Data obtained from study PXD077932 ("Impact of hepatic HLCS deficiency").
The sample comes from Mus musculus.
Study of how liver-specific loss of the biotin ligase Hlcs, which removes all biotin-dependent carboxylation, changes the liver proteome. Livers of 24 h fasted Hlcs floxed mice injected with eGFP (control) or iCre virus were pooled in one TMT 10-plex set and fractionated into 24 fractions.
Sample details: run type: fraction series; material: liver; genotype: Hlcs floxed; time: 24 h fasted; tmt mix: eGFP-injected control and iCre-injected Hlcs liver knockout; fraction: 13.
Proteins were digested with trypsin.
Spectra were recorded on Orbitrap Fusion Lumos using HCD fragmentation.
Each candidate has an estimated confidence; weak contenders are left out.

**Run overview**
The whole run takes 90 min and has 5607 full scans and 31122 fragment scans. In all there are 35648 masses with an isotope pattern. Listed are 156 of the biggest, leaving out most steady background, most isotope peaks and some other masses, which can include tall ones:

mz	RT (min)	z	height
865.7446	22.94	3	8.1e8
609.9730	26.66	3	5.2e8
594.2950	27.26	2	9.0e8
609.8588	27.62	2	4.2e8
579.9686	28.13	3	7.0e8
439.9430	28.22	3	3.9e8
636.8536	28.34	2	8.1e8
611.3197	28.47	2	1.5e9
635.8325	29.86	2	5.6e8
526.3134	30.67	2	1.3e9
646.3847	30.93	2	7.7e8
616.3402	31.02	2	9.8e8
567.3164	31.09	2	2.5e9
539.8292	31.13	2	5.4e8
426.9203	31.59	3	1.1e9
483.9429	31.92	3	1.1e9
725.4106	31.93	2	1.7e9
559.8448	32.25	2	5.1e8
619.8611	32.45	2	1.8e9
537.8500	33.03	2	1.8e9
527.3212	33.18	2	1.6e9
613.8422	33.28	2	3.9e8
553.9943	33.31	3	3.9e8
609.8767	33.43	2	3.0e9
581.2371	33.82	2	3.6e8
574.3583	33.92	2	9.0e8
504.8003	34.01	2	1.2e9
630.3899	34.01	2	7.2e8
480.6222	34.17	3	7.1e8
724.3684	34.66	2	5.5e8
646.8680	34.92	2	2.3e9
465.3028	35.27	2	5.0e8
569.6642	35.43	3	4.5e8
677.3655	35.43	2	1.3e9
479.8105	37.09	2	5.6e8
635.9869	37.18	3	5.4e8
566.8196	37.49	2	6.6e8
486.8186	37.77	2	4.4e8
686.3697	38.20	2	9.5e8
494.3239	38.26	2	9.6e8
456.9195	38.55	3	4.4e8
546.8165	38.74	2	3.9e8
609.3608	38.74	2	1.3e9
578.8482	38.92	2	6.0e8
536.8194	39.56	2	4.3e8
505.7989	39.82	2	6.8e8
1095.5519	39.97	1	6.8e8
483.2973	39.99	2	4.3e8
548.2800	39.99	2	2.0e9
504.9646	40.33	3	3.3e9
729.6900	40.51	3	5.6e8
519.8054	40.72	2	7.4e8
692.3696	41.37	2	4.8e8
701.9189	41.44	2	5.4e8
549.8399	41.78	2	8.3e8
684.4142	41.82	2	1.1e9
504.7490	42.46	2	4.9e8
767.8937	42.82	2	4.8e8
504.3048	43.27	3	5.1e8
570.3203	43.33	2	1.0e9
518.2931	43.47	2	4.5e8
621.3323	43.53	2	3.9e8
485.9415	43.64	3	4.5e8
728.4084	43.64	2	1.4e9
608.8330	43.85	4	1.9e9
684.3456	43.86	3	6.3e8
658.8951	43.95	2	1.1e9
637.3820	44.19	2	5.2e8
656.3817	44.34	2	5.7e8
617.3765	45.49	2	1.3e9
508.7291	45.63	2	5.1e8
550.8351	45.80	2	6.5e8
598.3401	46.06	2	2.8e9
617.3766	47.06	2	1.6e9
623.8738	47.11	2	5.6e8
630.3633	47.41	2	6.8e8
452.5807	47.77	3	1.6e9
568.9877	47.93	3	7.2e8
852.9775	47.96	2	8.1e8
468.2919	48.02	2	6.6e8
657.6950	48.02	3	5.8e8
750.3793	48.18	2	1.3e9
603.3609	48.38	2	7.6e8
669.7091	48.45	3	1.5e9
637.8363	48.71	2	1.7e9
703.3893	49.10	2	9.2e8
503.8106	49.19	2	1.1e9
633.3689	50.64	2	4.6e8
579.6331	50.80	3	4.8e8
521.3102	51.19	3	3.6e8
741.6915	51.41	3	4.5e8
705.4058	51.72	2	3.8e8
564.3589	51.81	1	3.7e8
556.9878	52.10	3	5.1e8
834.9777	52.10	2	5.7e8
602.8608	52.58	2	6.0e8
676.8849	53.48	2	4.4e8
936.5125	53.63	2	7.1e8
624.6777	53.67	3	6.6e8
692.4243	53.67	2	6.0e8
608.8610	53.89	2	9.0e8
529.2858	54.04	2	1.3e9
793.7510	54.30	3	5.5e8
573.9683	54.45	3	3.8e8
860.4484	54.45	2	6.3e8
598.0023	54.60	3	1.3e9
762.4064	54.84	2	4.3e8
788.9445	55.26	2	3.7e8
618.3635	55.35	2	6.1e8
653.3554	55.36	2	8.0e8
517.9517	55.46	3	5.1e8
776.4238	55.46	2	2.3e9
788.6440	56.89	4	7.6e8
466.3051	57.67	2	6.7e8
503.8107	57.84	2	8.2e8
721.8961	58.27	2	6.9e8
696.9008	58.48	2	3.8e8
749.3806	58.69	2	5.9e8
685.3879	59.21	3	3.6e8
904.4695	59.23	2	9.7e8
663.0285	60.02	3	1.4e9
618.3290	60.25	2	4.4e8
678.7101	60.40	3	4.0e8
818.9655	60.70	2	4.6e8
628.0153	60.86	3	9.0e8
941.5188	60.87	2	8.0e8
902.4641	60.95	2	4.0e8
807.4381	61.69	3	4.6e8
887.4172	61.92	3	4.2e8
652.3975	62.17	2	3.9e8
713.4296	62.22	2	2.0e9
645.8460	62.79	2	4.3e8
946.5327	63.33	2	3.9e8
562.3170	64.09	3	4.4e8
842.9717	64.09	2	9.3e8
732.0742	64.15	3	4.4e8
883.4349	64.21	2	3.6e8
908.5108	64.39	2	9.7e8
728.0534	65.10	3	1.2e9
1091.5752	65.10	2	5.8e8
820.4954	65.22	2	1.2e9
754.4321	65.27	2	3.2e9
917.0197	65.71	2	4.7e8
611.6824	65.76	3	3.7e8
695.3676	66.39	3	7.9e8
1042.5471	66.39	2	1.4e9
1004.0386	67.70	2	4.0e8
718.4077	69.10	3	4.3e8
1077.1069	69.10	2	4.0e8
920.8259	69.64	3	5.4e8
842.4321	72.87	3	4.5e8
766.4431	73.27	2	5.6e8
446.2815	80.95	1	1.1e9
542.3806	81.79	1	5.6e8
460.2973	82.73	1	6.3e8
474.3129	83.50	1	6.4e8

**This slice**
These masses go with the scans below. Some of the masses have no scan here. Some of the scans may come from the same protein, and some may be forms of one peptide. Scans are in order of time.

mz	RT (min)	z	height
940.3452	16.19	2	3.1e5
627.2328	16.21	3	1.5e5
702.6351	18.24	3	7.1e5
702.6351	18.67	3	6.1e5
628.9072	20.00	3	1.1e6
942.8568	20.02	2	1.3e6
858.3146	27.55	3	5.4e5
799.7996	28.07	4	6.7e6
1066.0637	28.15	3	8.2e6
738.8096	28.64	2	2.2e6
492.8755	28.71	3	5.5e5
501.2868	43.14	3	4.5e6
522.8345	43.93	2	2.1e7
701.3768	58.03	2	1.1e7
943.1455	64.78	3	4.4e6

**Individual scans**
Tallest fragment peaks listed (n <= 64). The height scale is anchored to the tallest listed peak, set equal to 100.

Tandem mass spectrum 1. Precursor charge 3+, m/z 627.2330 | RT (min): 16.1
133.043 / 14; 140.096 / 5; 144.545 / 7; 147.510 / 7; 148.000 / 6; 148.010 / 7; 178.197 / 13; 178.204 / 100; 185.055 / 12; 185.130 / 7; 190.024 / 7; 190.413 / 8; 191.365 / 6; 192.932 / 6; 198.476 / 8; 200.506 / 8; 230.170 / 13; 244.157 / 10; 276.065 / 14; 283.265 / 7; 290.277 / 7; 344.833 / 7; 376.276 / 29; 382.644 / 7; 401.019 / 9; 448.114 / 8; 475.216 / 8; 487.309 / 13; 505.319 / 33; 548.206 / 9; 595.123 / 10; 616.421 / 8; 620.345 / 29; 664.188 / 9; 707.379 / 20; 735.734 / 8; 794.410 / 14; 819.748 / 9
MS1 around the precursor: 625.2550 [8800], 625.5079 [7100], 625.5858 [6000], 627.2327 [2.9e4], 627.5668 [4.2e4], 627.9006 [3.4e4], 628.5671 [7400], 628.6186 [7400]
Best candidate: C(+57.02)DGDTDC(+57.02)M(+15.99)DSSDEK(+229.16)
Confidence in the match: almost certain
Protein: Prolow-density lipoprotein receptor-related protein 1 (Lrp1, Q91ZX7)
Fragment assignments:
505.319 y2
620.345 y3
376.276 y1
707.379 y4
133.043 a1
794.410 y5
276.065 b2
487.309 y2-H2O
230.170 whole tag
244.157 y2-H2O 2+
664.188 b6
448.114 b4

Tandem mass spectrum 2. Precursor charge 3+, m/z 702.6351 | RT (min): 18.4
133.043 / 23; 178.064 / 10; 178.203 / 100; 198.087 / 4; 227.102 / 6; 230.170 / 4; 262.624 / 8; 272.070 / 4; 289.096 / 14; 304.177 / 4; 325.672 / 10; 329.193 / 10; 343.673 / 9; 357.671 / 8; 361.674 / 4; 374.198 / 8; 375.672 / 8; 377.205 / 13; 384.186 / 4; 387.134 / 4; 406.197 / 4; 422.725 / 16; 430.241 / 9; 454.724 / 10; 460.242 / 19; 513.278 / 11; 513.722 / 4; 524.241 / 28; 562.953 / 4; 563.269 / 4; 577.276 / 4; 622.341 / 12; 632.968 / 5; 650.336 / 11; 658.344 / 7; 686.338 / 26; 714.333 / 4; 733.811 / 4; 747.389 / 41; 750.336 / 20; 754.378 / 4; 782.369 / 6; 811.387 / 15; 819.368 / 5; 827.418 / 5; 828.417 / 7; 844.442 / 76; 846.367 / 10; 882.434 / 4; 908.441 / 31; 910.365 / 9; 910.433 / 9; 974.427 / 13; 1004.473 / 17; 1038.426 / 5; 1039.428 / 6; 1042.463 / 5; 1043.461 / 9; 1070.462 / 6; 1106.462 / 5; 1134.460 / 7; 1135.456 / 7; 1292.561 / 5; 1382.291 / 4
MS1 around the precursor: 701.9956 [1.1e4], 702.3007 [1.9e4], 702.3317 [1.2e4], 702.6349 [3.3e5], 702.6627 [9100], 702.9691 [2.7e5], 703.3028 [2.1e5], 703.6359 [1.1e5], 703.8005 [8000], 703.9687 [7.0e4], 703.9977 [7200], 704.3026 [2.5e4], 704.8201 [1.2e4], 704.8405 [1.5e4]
Best candidate: (+229.16)-MM(+31.99)PEC(+57.02)QC(+57.02)PPHM(+15.99)TGPR
Confidence in the match: about even
Other candidates: (+229.16)-M(+31.99)MPEC(+57.02)QC(+57.02)PPHM(+15.99)TGPR (about even)
Same sequence; the site is what is uncertain.
Protein: Prolow-density lipoprotein receptor-related protein 1 (Lrp1, Q91ZX7)
Fragment assignments (best match):
844.442 y8-CH4SO
747.389 y7-CH4SO
908.441 y8
524.241 b2
133.043 immonium C(cam)
750.336 b4
1004.473 y9-CH4SO
422.725 y8-CH4SO 2+
811.387 y7
650.336 y6-CH4SO
513.278 y5-CH4SO
325.672 y6-CH4SO 2+
329.193 y3
454.724 y8 2+
430.241 y4
910.365 b5
374.198 y7-CH4SO 2+
357.671 y6 2+
1039.428 b6 M+1
1292.561 y11-CH4SO
1038.426 b6
406.197 y7 2+
714.333 y6
230.170 whole tag
577.276 y5
387.134 int(PEC(+57.02))

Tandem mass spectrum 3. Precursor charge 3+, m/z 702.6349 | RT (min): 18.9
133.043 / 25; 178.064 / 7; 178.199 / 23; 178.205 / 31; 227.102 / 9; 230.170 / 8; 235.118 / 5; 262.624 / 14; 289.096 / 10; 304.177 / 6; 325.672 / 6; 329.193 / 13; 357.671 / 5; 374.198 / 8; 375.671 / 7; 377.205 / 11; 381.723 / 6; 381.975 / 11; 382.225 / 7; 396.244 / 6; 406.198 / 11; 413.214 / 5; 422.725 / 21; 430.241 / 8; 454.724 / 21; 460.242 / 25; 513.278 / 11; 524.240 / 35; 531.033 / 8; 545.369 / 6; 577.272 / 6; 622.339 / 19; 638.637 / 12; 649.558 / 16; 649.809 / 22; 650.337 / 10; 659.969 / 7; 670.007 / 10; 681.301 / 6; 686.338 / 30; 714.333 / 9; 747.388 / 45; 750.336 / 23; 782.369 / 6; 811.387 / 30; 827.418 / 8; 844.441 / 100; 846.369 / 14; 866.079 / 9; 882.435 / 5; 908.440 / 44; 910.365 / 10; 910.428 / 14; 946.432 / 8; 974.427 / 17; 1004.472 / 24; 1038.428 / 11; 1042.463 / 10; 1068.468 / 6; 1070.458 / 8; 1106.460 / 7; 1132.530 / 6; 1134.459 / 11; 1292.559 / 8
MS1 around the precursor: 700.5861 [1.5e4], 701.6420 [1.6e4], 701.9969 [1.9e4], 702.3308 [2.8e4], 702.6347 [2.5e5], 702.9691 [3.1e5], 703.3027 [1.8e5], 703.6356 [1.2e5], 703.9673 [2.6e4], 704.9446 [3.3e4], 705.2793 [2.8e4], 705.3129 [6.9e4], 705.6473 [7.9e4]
Best candidate: (+229.16)-MM(+31.99)PEC(+57.02)QC(+57.02)PPHM(+15.99)TGPR
Confidence in the match: about even
Other candidates: (+229.16)-M(+31.99)MPEC(+57.02)QC(+57.02)PPHM(+15.99)TGPR (about even)
Same sequence; the site is what is uncertain.
Protein: Prolow-density lipoprotein receptor-related protein 1 (Lrp1, Q91ZX7)
Fragment assignments (best match):
844.441 y8-CH4SO
747.388 y7-CH4SO
908.440 y8
524.240 b2
811.387 y7
133.043 immonium C(cam)
1004.472 y9-CH4SO
750.336 b4
422.725 y8-CH4SO 2+
454.724 y8 2+
329.193 y3
1038.428 b6
513.278 y5-CH4SO
406.198 y7 2+
650.337 y6-CH4SO
910.365 b5
714.333 y6
430.241 y4
374.198 y7-CH4SO 2+
1292.559 y11-CH4SO
230.170 whole tag
681.301 prec-CH4SO 3+
577.272 y5
1132.530 y10-CH4SO
1068.468 y9
325.672 y6-CH4SO 2+
413.214 y4-NH3
357.671 y6 2+

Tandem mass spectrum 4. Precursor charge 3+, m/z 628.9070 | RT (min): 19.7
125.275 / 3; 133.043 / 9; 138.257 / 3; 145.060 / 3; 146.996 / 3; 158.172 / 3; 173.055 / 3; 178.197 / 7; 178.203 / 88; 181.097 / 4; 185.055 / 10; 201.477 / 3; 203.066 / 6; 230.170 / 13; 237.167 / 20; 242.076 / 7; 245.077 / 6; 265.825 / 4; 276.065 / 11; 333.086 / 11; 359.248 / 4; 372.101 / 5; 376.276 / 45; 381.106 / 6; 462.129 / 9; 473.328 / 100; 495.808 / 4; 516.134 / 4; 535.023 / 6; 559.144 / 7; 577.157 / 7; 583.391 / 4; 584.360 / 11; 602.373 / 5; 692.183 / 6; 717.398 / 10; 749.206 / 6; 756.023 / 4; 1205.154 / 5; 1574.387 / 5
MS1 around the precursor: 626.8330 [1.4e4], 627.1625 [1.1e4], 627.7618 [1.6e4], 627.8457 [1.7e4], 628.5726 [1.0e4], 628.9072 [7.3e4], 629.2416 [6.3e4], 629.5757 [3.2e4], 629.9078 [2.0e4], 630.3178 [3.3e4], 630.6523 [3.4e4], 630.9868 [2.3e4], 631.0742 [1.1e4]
Best candidate: C(+57.02)DGEDDC(+57.02)GDGSDEPK(+229.16)
Confidence in the match: almost certain
Protein: Prolow-density lipoprotein receptor-related protein 1 (Lrp1, Q91ZX7)
Fragment assignments:
473.328 y2
376.276 y1
237.167 y2 2+
230.170 whole tag
276.065 b2
333.086 b3
584.360 y3-H2O
717.398 y4
185.055 int(SD-H2O)
133.043 a1
462.129 b4
577.157 b5
559.144 b5-H2O
245.077 int(ED)
692.183 b6
203.066 int(SD)
602.373 y3
359.248 y1-NH3
173.055 int(DG)
145.060 int(GS)

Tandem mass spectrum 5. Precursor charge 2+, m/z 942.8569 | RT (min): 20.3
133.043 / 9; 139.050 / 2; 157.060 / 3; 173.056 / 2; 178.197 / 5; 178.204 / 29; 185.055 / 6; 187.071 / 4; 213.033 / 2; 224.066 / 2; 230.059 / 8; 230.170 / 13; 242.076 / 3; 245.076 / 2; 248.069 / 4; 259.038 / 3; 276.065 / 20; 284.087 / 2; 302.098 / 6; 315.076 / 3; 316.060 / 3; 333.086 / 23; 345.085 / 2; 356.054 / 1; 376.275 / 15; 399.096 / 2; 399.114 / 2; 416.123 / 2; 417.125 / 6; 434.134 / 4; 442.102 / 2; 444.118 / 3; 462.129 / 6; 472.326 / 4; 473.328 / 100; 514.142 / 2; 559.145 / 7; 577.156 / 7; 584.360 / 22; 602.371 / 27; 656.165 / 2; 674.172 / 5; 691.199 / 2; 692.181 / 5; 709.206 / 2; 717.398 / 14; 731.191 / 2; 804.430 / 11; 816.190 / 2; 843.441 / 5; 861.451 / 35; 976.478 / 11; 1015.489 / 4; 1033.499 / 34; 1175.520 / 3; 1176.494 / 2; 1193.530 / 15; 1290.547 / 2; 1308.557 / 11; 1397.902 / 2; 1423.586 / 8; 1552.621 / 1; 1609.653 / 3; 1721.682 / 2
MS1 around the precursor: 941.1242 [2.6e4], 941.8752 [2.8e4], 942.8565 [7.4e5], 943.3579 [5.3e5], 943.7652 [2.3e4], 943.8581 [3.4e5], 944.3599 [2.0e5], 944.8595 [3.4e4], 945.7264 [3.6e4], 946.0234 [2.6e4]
Same neutral mass as scan 4, at another charge. Shared peaks include scan 4's b3, b4, b5, b6, y1, y2, y3 and y4.
Best candidate: C(+57.02)DGEDDC(+57.02)GDGSDEPK(+229.16)
Confidence in the match: almost certain
Protein: Prolow-density lipoprotein receptor-related protein 1 (Lrp1, Q91ZX7)
Fragment assignments:
473.328 y2
861.451 y6
1033.499 y8
602.371 y3
333.086 b3
584.360 y3-H2O
276.065 b2
376.275 y1
1193.530 y9
717.398 y4
230.170 whole tag
976.478 y7
1308.557 y10
804.430 y5
133.043 a1
1423.586 y11
559.145 b5-H2O
577.156 b5
302.098 int(DGE)
417.125 int(DGED)
462.129 b4
674.172 b6-H2O
843.441 y6-H2O
692.181 b6
187.071 int(GE)
1015.489 y8-H2O
248.069 a2
434.134 a4
444.118 b4-H2O
1175.520 y9-H2O
315.076 b3-H2O
1609.653 y13
1290.547 y10-H2O
1176.494 y9-NH3
284.087 int(DGE-H2O)
173.056 int(DG)
245.076 int(ED)
1552.621 y12

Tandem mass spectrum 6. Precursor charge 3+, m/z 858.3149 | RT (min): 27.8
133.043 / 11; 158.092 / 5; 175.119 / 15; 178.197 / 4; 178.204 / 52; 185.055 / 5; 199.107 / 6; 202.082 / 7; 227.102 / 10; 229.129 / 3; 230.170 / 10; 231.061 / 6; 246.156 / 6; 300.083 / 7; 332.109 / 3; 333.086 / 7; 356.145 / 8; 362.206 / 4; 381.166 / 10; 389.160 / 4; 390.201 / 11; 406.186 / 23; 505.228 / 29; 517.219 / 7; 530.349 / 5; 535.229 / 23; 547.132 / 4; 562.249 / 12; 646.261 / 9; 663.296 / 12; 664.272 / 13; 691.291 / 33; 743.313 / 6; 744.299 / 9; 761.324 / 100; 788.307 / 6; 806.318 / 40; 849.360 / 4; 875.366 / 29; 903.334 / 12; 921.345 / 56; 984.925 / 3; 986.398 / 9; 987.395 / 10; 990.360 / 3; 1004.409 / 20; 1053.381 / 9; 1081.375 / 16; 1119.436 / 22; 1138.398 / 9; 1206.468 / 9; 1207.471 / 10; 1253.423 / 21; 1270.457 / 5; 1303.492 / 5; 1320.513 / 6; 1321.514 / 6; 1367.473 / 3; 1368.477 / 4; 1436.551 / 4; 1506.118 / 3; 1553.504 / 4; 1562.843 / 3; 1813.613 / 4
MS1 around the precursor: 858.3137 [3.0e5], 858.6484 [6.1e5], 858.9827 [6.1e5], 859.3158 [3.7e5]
Best candidate: (+229.16)-C(+57.02)DGEDDC(+57.02)GDNSDENPEEC(+57.02)AR
Confidence in the match: almost certain
Protein: Prolow-density lipoprotein receptor-related protein 1 (Lrp1, Q91ZX7)
Fragment assignments:
761.324 y6
921.345 b6
806.318 b5
691.291 b4
505.228 b2
875.366 y7
535.229 y4
406.186 y3
1119.436 y9
1253.423 b9
1004.409 y8
1081.375 b7
175.119 y1
664.272 y5
903.334 b6-H2O
663.296 a4
562.249 b3
133.043 immonium C(cam)
390.201 b1
987.395 y8-H2O M+1
381.166 y6 2+
1207.471 y10 M+1
227.102 int(PE)
230.170 whole tag
986.398 y8-H2O
646.261 y5-H2O
744.299 y6-NH3
1138.398 b8
1206.468 y10
1053.381 a7
356.145 int(PEE)
202.082 int(NS)
333.086 int(DC(+57.02)G)
517.219 y4-H2O
1321.514 y11 M+1
199.107 int(PE-CO)
788.307 b5-H2O
1320.513 y11
743.313 y6-H2O
246.156 y2
231.061 int(DD)
1303.492 y11-NH3
158.092 y1-NH3
1368.477 b10 M+1
389.160 y3-NH3
362.206 a1
1367.473 b10
229.129 y2-NH3
332.109 int(SDE)

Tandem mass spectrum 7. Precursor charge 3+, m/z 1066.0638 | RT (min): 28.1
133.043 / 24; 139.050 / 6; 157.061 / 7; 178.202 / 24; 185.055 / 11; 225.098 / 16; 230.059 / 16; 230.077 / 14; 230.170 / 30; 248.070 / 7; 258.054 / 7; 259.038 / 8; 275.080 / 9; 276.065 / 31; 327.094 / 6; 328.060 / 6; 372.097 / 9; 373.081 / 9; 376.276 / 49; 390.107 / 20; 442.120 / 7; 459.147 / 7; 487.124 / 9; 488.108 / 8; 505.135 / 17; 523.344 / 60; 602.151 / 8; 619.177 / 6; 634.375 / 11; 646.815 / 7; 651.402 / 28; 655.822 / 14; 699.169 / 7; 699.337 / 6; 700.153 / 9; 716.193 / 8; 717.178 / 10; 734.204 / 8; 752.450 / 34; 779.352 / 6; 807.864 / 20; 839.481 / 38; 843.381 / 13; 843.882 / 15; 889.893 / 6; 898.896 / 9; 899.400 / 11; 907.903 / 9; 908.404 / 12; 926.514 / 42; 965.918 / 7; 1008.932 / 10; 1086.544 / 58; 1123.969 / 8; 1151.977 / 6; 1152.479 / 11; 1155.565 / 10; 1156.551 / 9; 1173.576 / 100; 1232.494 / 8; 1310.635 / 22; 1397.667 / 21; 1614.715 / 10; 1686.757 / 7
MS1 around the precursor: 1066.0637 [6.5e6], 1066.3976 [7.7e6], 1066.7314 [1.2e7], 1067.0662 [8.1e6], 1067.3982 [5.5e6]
Best candidate: C(+57.02)DNDNDC(+57.02)GDNSDEAGC(+57.02)SHSC(+57.02)SSTQFK(+229.16)
Confidence in the match: almost certain
Protein: Prolow-density lipoprotein receptor-related protein 1 (Lrp1, Q91ZX7)
Fragment assignments:
1173.576 y8
523.344 y2
1086.544 y7
376.276 y1
926.514 y6
839.481 y5
752.450 y4
276.065 b2
230.170 whole tag
651.402 y3
133.043 a1
1310.635 y9
1397.667 y10
807.864 y12 2+
390.107 b3
505.135 b4
225.098 int(SH)
843.882 y13 2+ M+1
655.822 y9 2+
230.077 int(DN)
843.381 y13 2+
908.404 y14 2+ M+1
1152.479 y19 2+ M+1
899.400 y14-H2O 2+ M+1
634.375 y3-NH3
717.178 b6-NH3
1155.565 y8-H2O
1614.715 y12
1008.932 y16 2+
907.903 y14 2+
487.124 b4-H2O
1156.551 y8-NH3
372.097 b3-H2O
898.896 y14-H2O 2+
373.081 b3-NH3
602.151 b5-NH3
716.193 b6-H2O
488.108 b4-NH3
734.204 b6
258.054 b2-H2O
248.070 a2
646.815 y9-H2O 2+
459.147 int(DNDN)
779.352 y11 2+
619.177 b5
1151.977 y19 2+
699.337 y10 2+

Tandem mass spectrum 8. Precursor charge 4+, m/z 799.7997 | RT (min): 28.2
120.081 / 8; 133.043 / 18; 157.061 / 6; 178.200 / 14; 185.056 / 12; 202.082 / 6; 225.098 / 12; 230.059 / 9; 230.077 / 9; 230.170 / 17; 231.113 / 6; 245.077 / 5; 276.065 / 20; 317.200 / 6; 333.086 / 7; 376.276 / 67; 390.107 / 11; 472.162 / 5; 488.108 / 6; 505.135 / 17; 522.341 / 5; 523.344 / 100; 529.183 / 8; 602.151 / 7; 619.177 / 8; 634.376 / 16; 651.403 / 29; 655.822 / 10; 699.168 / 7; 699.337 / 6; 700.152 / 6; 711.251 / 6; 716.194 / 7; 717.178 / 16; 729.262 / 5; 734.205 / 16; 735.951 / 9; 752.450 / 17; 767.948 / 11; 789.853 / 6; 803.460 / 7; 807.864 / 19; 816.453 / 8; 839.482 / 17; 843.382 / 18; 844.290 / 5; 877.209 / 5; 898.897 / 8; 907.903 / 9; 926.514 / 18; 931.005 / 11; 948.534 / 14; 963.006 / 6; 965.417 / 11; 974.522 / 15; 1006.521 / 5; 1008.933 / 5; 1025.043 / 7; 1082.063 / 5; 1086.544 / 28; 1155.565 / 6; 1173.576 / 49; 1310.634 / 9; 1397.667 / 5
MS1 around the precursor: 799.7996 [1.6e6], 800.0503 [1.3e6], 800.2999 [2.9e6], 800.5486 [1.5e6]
The same neutral mass as scan 7, at another charge and at about the same time. The peaks in common include scan 7's y9, y9 2+, y10, y10 2+, y12 2+, y13 2+, y14 2+ and y16 2+.
Best candidate: C(+57.02)DNDNDC(+57.02)GDNSDEAGC(+57.02)SHSC(+57.02)SSTQFK(+229.16)
Confidence in the match: almost certain
Protein: Prolow-density lipoprotein receptor-related protein 1 (Lrp1, Q91ZX7)
Fragment assignments:
523.344 y2
376.276 y1
1173.576 y8
651.403 y3
1086.544 y7
276.065 b2
807.864 y12 2+
926.514 y6
843.382 y13 2+
133.043 a1
752.450 y4
839.482 y5
230.170 whole tag
505.135 b4
734.205 b6
634.376 y3-NH3
717.178 b6-NH3
225.098 int(SH)
965.417 y15 2+
390.107 b3
655.822 y9 2+
230.077 int(DN)
1310.634 y9
907.903 y14 2+
898.897 y14-H2O 2+
120.081 immonium F
619.177 b5
716.194 b6-H2O
602.151 b5-NH3
333.086 int(DC(+57.02)G)
488.108 b4-NH3
699.337 y10 2+
1155.565 y8-H2O
202.082 int(NS)
1008.933 y16 2+
472.162 int(C(+57.02)SHS)
877.209 b7-NH3
245.077 int(DE)
1397.667 y10

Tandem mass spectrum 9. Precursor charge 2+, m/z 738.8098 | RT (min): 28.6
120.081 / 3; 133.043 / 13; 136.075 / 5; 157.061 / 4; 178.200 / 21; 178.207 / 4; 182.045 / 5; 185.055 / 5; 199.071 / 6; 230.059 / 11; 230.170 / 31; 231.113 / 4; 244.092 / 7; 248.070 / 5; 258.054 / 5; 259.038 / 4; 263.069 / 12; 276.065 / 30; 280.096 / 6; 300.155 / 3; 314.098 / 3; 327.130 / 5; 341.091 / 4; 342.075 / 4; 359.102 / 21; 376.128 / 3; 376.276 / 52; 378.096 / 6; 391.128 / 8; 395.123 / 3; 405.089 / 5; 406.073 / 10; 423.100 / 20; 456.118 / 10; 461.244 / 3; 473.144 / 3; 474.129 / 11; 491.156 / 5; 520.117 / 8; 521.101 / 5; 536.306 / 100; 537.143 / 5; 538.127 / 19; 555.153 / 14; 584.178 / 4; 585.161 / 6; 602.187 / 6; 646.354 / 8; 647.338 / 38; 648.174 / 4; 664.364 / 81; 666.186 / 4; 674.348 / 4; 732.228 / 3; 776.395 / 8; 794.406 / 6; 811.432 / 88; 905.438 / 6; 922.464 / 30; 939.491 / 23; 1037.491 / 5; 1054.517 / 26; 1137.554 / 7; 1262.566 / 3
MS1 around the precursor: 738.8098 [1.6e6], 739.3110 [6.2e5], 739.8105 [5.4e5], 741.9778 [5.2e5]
Best candidate: C(+57.02)DM(+15.99)DQFQC(+57.02)K(+229.16)
Confidence in the match: almost certain
Protein: Prolow-density lipoprotein receptor-related protein 1 (Lrp1, Q91ZX7)
Fragment assignments:
536.306 y2
811.432 y4
664.364 y3
376.276 y1
647.338 y3-NH3
230.170 whole tag
276.065 b2
922.464 y5-NH3
1054.517 y6
939.491 y5
359.102 b3-CH4SO
423.100 b3
538.127 b4
133.043 a1
263.069 int(DM(+15.99))
474.129 b4-CH4SO
520.117 b4-H2O
646.354 y3-H2O
391.128 int(M(+15.99)DQ)
244.092 int(DQ)
1137.554 y7-CH4SO
602.187 b5-CH4SO
378.096 int(DM(+15.99)D)
794.406 y4-NH3
1037.491 y6-NH3
248.070 a2
258.054 b2-H2O
405.089 b3-H2O
648.174 b5-H2O
666.186 b5
120.081 immonium F

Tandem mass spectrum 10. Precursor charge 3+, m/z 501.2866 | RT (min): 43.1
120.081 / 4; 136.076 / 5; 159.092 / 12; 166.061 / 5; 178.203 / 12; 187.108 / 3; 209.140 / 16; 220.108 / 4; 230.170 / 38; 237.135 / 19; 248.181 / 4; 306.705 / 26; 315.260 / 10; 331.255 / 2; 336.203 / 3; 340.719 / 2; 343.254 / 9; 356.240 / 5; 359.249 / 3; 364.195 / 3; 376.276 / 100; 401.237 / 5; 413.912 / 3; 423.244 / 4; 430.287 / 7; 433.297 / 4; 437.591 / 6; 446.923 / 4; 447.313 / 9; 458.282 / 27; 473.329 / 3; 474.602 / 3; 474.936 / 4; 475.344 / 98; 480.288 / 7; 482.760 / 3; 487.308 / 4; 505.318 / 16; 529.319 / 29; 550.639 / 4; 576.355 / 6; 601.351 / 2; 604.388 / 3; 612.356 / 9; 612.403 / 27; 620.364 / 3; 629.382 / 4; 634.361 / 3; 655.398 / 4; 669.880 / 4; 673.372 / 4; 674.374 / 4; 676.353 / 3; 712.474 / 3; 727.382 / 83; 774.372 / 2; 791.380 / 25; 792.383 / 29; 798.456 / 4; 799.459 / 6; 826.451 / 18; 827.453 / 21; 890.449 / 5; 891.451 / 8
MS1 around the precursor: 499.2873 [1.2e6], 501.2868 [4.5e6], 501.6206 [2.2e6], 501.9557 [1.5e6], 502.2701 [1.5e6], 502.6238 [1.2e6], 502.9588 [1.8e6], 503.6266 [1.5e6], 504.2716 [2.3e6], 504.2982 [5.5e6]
Best candidate: (+229.16)-IDAM(+15.99)DVHVK(+229.16)
Confidence in the match: almost certain
Protein: Prolow-density lipoprotein receptor-related protein 1 (Lrp1, Q91ZX7)
Fragment assignments:
376.276 y1
475.344 y2
727.382 b5-CH4SO
230.170 whole tag
529.319 b3
458.282 b2
612.403 y3
306.705 y3 2+
791.380 b5
237.135 int(VH)
826.451 b6-CH4SO
209.140 int(VH-CO)
315.260 a1
343.254 b1
612.356 b4-CH4SO
430.287 a2
890.449 b6
356.240 y4 2+
676.353 b4
359.249 y1-NH3
336.203 int(VHV)

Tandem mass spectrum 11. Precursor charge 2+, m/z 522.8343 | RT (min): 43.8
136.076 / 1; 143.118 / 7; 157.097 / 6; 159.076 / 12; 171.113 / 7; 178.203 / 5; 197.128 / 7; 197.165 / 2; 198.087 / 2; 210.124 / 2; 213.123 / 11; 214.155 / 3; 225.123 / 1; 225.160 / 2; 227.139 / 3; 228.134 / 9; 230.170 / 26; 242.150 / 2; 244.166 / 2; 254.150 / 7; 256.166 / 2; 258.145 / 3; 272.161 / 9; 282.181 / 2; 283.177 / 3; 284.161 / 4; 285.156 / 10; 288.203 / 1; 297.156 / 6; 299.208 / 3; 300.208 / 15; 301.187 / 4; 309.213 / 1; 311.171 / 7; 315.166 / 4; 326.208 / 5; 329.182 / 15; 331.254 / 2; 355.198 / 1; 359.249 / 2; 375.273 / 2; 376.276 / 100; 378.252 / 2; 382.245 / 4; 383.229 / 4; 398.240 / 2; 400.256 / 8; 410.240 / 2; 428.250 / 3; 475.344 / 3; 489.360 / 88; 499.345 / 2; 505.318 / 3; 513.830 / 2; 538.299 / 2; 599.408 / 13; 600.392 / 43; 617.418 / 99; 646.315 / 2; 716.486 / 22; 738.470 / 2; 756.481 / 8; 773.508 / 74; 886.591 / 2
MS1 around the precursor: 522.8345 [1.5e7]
Best candidate: TGIGVQLK(+229.16)
Confidence in the match: almost certain
Protein: Prolow-density lipoprotein receptor-related protein 1 (Lrp1, Q91ZX7)
Fragment assignments:
376.276 y1
617.418 y3
489.360 y2
773.508 y5
600.392 y3-NH3
230.170 whole tag
716.486 y4
329.182 b4
599.408 y3-H2O
159.076 b2
285.156 int(GVQ)
228.134 int(VQ)
272.161 b3
756.481 y5-NH3
400.256 a5
143.118 int(GI-CO)
171.113 int(GI)
311.171 b4-H2O
254.150 b3-H2O
157.097 int(GV)
301.187 a4
428.250 b5
214.155 int(QL-CO)
410.240 b5-H2O
538.299 b6-H2O
359.249 y1-NH3
398.240 int(IGVQ)
244.166 a3
242.150 int(QL)
886.591 y6
513.830 prec-H2O 2+

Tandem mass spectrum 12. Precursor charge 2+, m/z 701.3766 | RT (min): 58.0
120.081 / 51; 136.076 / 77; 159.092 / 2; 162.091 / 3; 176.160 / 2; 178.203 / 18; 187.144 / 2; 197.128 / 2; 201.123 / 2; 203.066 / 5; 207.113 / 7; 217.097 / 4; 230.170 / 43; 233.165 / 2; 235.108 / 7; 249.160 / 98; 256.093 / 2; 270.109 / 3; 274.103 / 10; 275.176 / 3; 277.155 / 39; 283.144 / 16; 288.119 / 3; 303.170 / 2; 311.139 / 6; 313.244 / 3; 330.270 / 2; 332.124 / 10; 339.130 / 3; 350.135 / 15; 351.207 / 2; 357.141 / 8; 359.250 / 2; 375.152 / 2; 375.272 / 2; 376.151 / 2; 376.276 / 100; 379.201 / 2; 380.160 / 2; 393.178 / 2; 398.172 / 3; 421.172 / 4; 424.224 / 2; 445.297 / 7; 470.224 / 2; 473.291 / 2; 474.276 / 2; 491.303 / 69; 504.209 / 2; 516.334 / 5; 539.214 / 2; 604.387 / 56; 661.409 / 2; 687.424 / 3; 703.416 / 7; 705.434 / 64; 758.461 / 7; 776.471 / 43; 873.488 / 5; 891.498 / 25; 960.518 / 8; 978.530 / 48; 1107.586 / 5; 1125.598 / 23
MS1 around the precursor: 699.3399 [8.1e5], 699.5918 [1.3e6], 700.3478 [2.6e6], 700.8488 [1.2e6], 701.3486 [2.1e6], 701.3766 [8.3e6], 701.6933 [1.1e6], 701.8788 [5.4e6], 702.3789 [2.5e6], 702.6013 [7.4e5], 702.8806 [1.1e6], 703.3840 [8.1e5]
Best candidate: LYFSDATLDK(+229.16)
Confidence in the match: almost certain
Protein: Prolow-density lipoprotein receptor-related protein 1 (Lrp1, Q91ZX7)
Fragment assignments:
376.276 y1
249.160 a2
136.076 immonium Y
491.303 y2
705.434 y4
604.387 y3
120.081 immonium F
978.530 y7
230.170 whole tag
776.471 y5
277.155 b2
891.498 y6
1125.598 y8
283.144 int(YF-CO)
350.135 int(FSD)
274.103 int(SDA)
332.124 int(FSD-H2O)
960.518 y7-H2O
758.461 y5-H2O
207.113 int(FS-CO)
235.108 int(FS)
311.139 int(YF)
203.066 int(SD)
1107.586 y8-H2O
873.488 y6-H2O
421.172 int(FSDA)
217.097 int(FS-H2O)
687.424 y4-H2O
270.109 int(DAT-H2O)
288.119 int(DAT)
398.172 int(YFS)
256.093 int(SDA-H2O)
380.160 int(YFS-H2O)
375.152 int(SDAT)
474.276 y2-NH3
424.224 b3
473.291 y2-H2O
359.250 y1-NH3

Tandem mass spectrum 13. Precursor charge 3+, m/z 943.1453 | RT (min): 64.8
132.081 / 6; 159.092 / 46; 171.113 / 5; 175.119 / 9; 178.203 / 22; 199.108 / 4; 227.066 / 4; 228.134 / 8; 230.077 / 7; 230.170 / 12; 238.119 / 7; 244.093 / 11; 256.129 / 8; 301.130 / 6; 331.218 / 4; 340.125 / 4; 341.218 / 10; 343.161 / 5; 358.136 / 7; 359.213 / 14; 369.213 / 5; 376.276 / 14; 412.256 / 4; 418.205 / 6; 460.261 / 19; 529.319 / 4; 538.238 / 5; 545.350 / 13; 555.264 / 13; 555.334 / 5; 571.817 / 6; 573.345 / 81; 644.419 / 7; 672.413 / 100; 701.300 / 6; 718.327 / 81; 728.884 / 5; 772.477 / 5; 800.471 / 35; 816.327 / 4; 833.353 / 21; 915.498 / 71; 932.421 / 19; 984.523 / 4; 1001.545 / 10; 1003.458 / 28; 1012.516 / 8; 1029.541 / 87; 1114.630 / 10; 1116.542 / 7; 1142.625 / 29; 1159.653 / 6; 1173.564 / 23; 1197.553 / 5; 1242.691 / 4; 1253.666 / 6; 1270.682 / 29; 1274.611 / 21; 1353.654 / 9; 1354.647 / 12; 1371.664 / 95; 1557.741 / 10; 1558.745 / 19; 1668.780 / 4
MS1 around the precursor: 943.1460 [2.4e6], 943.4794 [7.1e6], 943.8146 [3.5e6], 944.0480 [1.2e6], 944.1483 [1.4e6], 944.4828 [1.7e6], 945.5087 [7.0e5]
Best candidate: (+229.16)-ETLVQDNIQWPTGLAVDYHNER
Confidence in the match: almost certain
Protein: Prolow-density lipoprotein receptor-related protein 1 (Lrp1, Q91ZX7)
Fragment assignments:
672.413 b4
1371.664 y12
1029.541 b7
718.327 y5
573.345 b3
915.498 b6
159.092 immonium W
800.471 b5
1270.682 b9
1142.625 b8
1003.458 y8
1173.564 y10
1274.611 y11
833.353 y6
1558.745 y13 M+1
932.421 y7
460.261 b2
359.213 b1
545.350 a3
555.264 y4
230.170 whole tag
1354.647 y12-NH3
244.093 int(QD)
1557.741 y13
1001.545 a7
1114.630 a8
341.218 int(LVQ)
175.119 y1
1353.654 y12-H2O
1012.516 b7-NH3
228.134 int(VQ)
256.129 int(PTG)
1116.542 y9
238.119 int(PTG-H2O)
644.419 a4
230.077 int(DN)
358.136 int(QDN)
701.300 y5-NH3
301.130 int(YH)
418.205 y3
1253.666 b9-NH3
538.238 y4-NH3
171.113 int(GL)
343.161 int(VQD)
555.334 b3-H2O
369.213 int(PTGL)
772.477 a5
1668.780 y14-NH3
816.327 y6-NH3
331.218 a1
199.108 int(PT)
1242.691 a9

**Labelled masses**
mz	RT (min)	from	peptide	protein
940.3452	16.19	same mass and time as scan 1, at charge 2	C(+57.02)DGDTDC(+57.02)M(+15.99)DSSDEK(+229.16)	Lrp1
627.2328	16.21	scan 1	C(+57.02)DGDTDC(+57.02)M(+15.99)DSSDEK(+229.16)	Lrp1
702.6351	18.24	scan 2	(+229.16)-MM(+31.99)PEC(+57.02)QC(+57.02)PPHM(+15.99)TGPR (site uncertain)	Lrp1
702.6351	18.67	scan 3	(+229.16)-MM(+31.99)PEC(+57.02)QC(+57.02)PPHM(+15.99)TGPR (site uncertain)	Lrp1
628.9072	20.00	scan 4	C(+57.02)DGEDDC(+57.02)GDGSDEPK(+229.16)	Lrp1
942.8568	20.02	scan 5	C(+57.02)DGEDDC(+57.02)GDGSDEPK(+229.16)	Lrp1
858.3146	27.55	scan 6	(+229.16)-C(+57.02)DGEDDC(+57.02)GDNSDENPEEC(+57.02)AR	Lrp1
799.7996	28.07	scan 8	C(+57.02)DNDNDC(+57.02)GDNSDEAGC(+57.02)SHSC(+57.02)SSTQFK(+229.16)	Lrp1
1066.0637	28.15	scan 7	C(+57.02)DNDNDC(+57.02)GDNSDEAGC(+57.02)SHSC(+57.02)SSTQFK(+229.16)	Lrp1
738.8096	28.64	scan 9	C(+57.02)DM(+15.99)DQFQC(+57.02)K(+229.16)	Lrp1
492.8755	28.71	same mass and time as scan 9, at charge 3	C(+57.02)DM(+15.99)DQFQC(+57.02)K(+229.16)	Lrp1
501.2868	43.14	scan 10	(+229.16)-IDAM(+15.99)DVHVK(+229.16)	Lrp1
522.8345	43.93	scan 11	TGIGVQLK(+229.16)	Lrp1
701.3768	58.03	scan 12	LYFSDATLDK(+229.16)	Lrp1
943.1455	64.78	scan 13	(+229.16)-ETLVQDNIQWPTGLAVDYHNER	Lrp1

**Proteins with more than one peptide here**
- Scans 1, 2, 3, 4, 5, 6, 7, 8, 9, 10, 11, 12 and 13: 10 peptides of Prolow-density lipoprotein receptor-related protein 1 (Lrp1, Q91ZX7). These scans cover residues 997-1022, 1083-1096, 2137-2144, 2392-2401, 3515-3529, 3614-3622, 3674-3693, 3903-3911, 4038-4059 and 4394-4408 of its 4545 residues.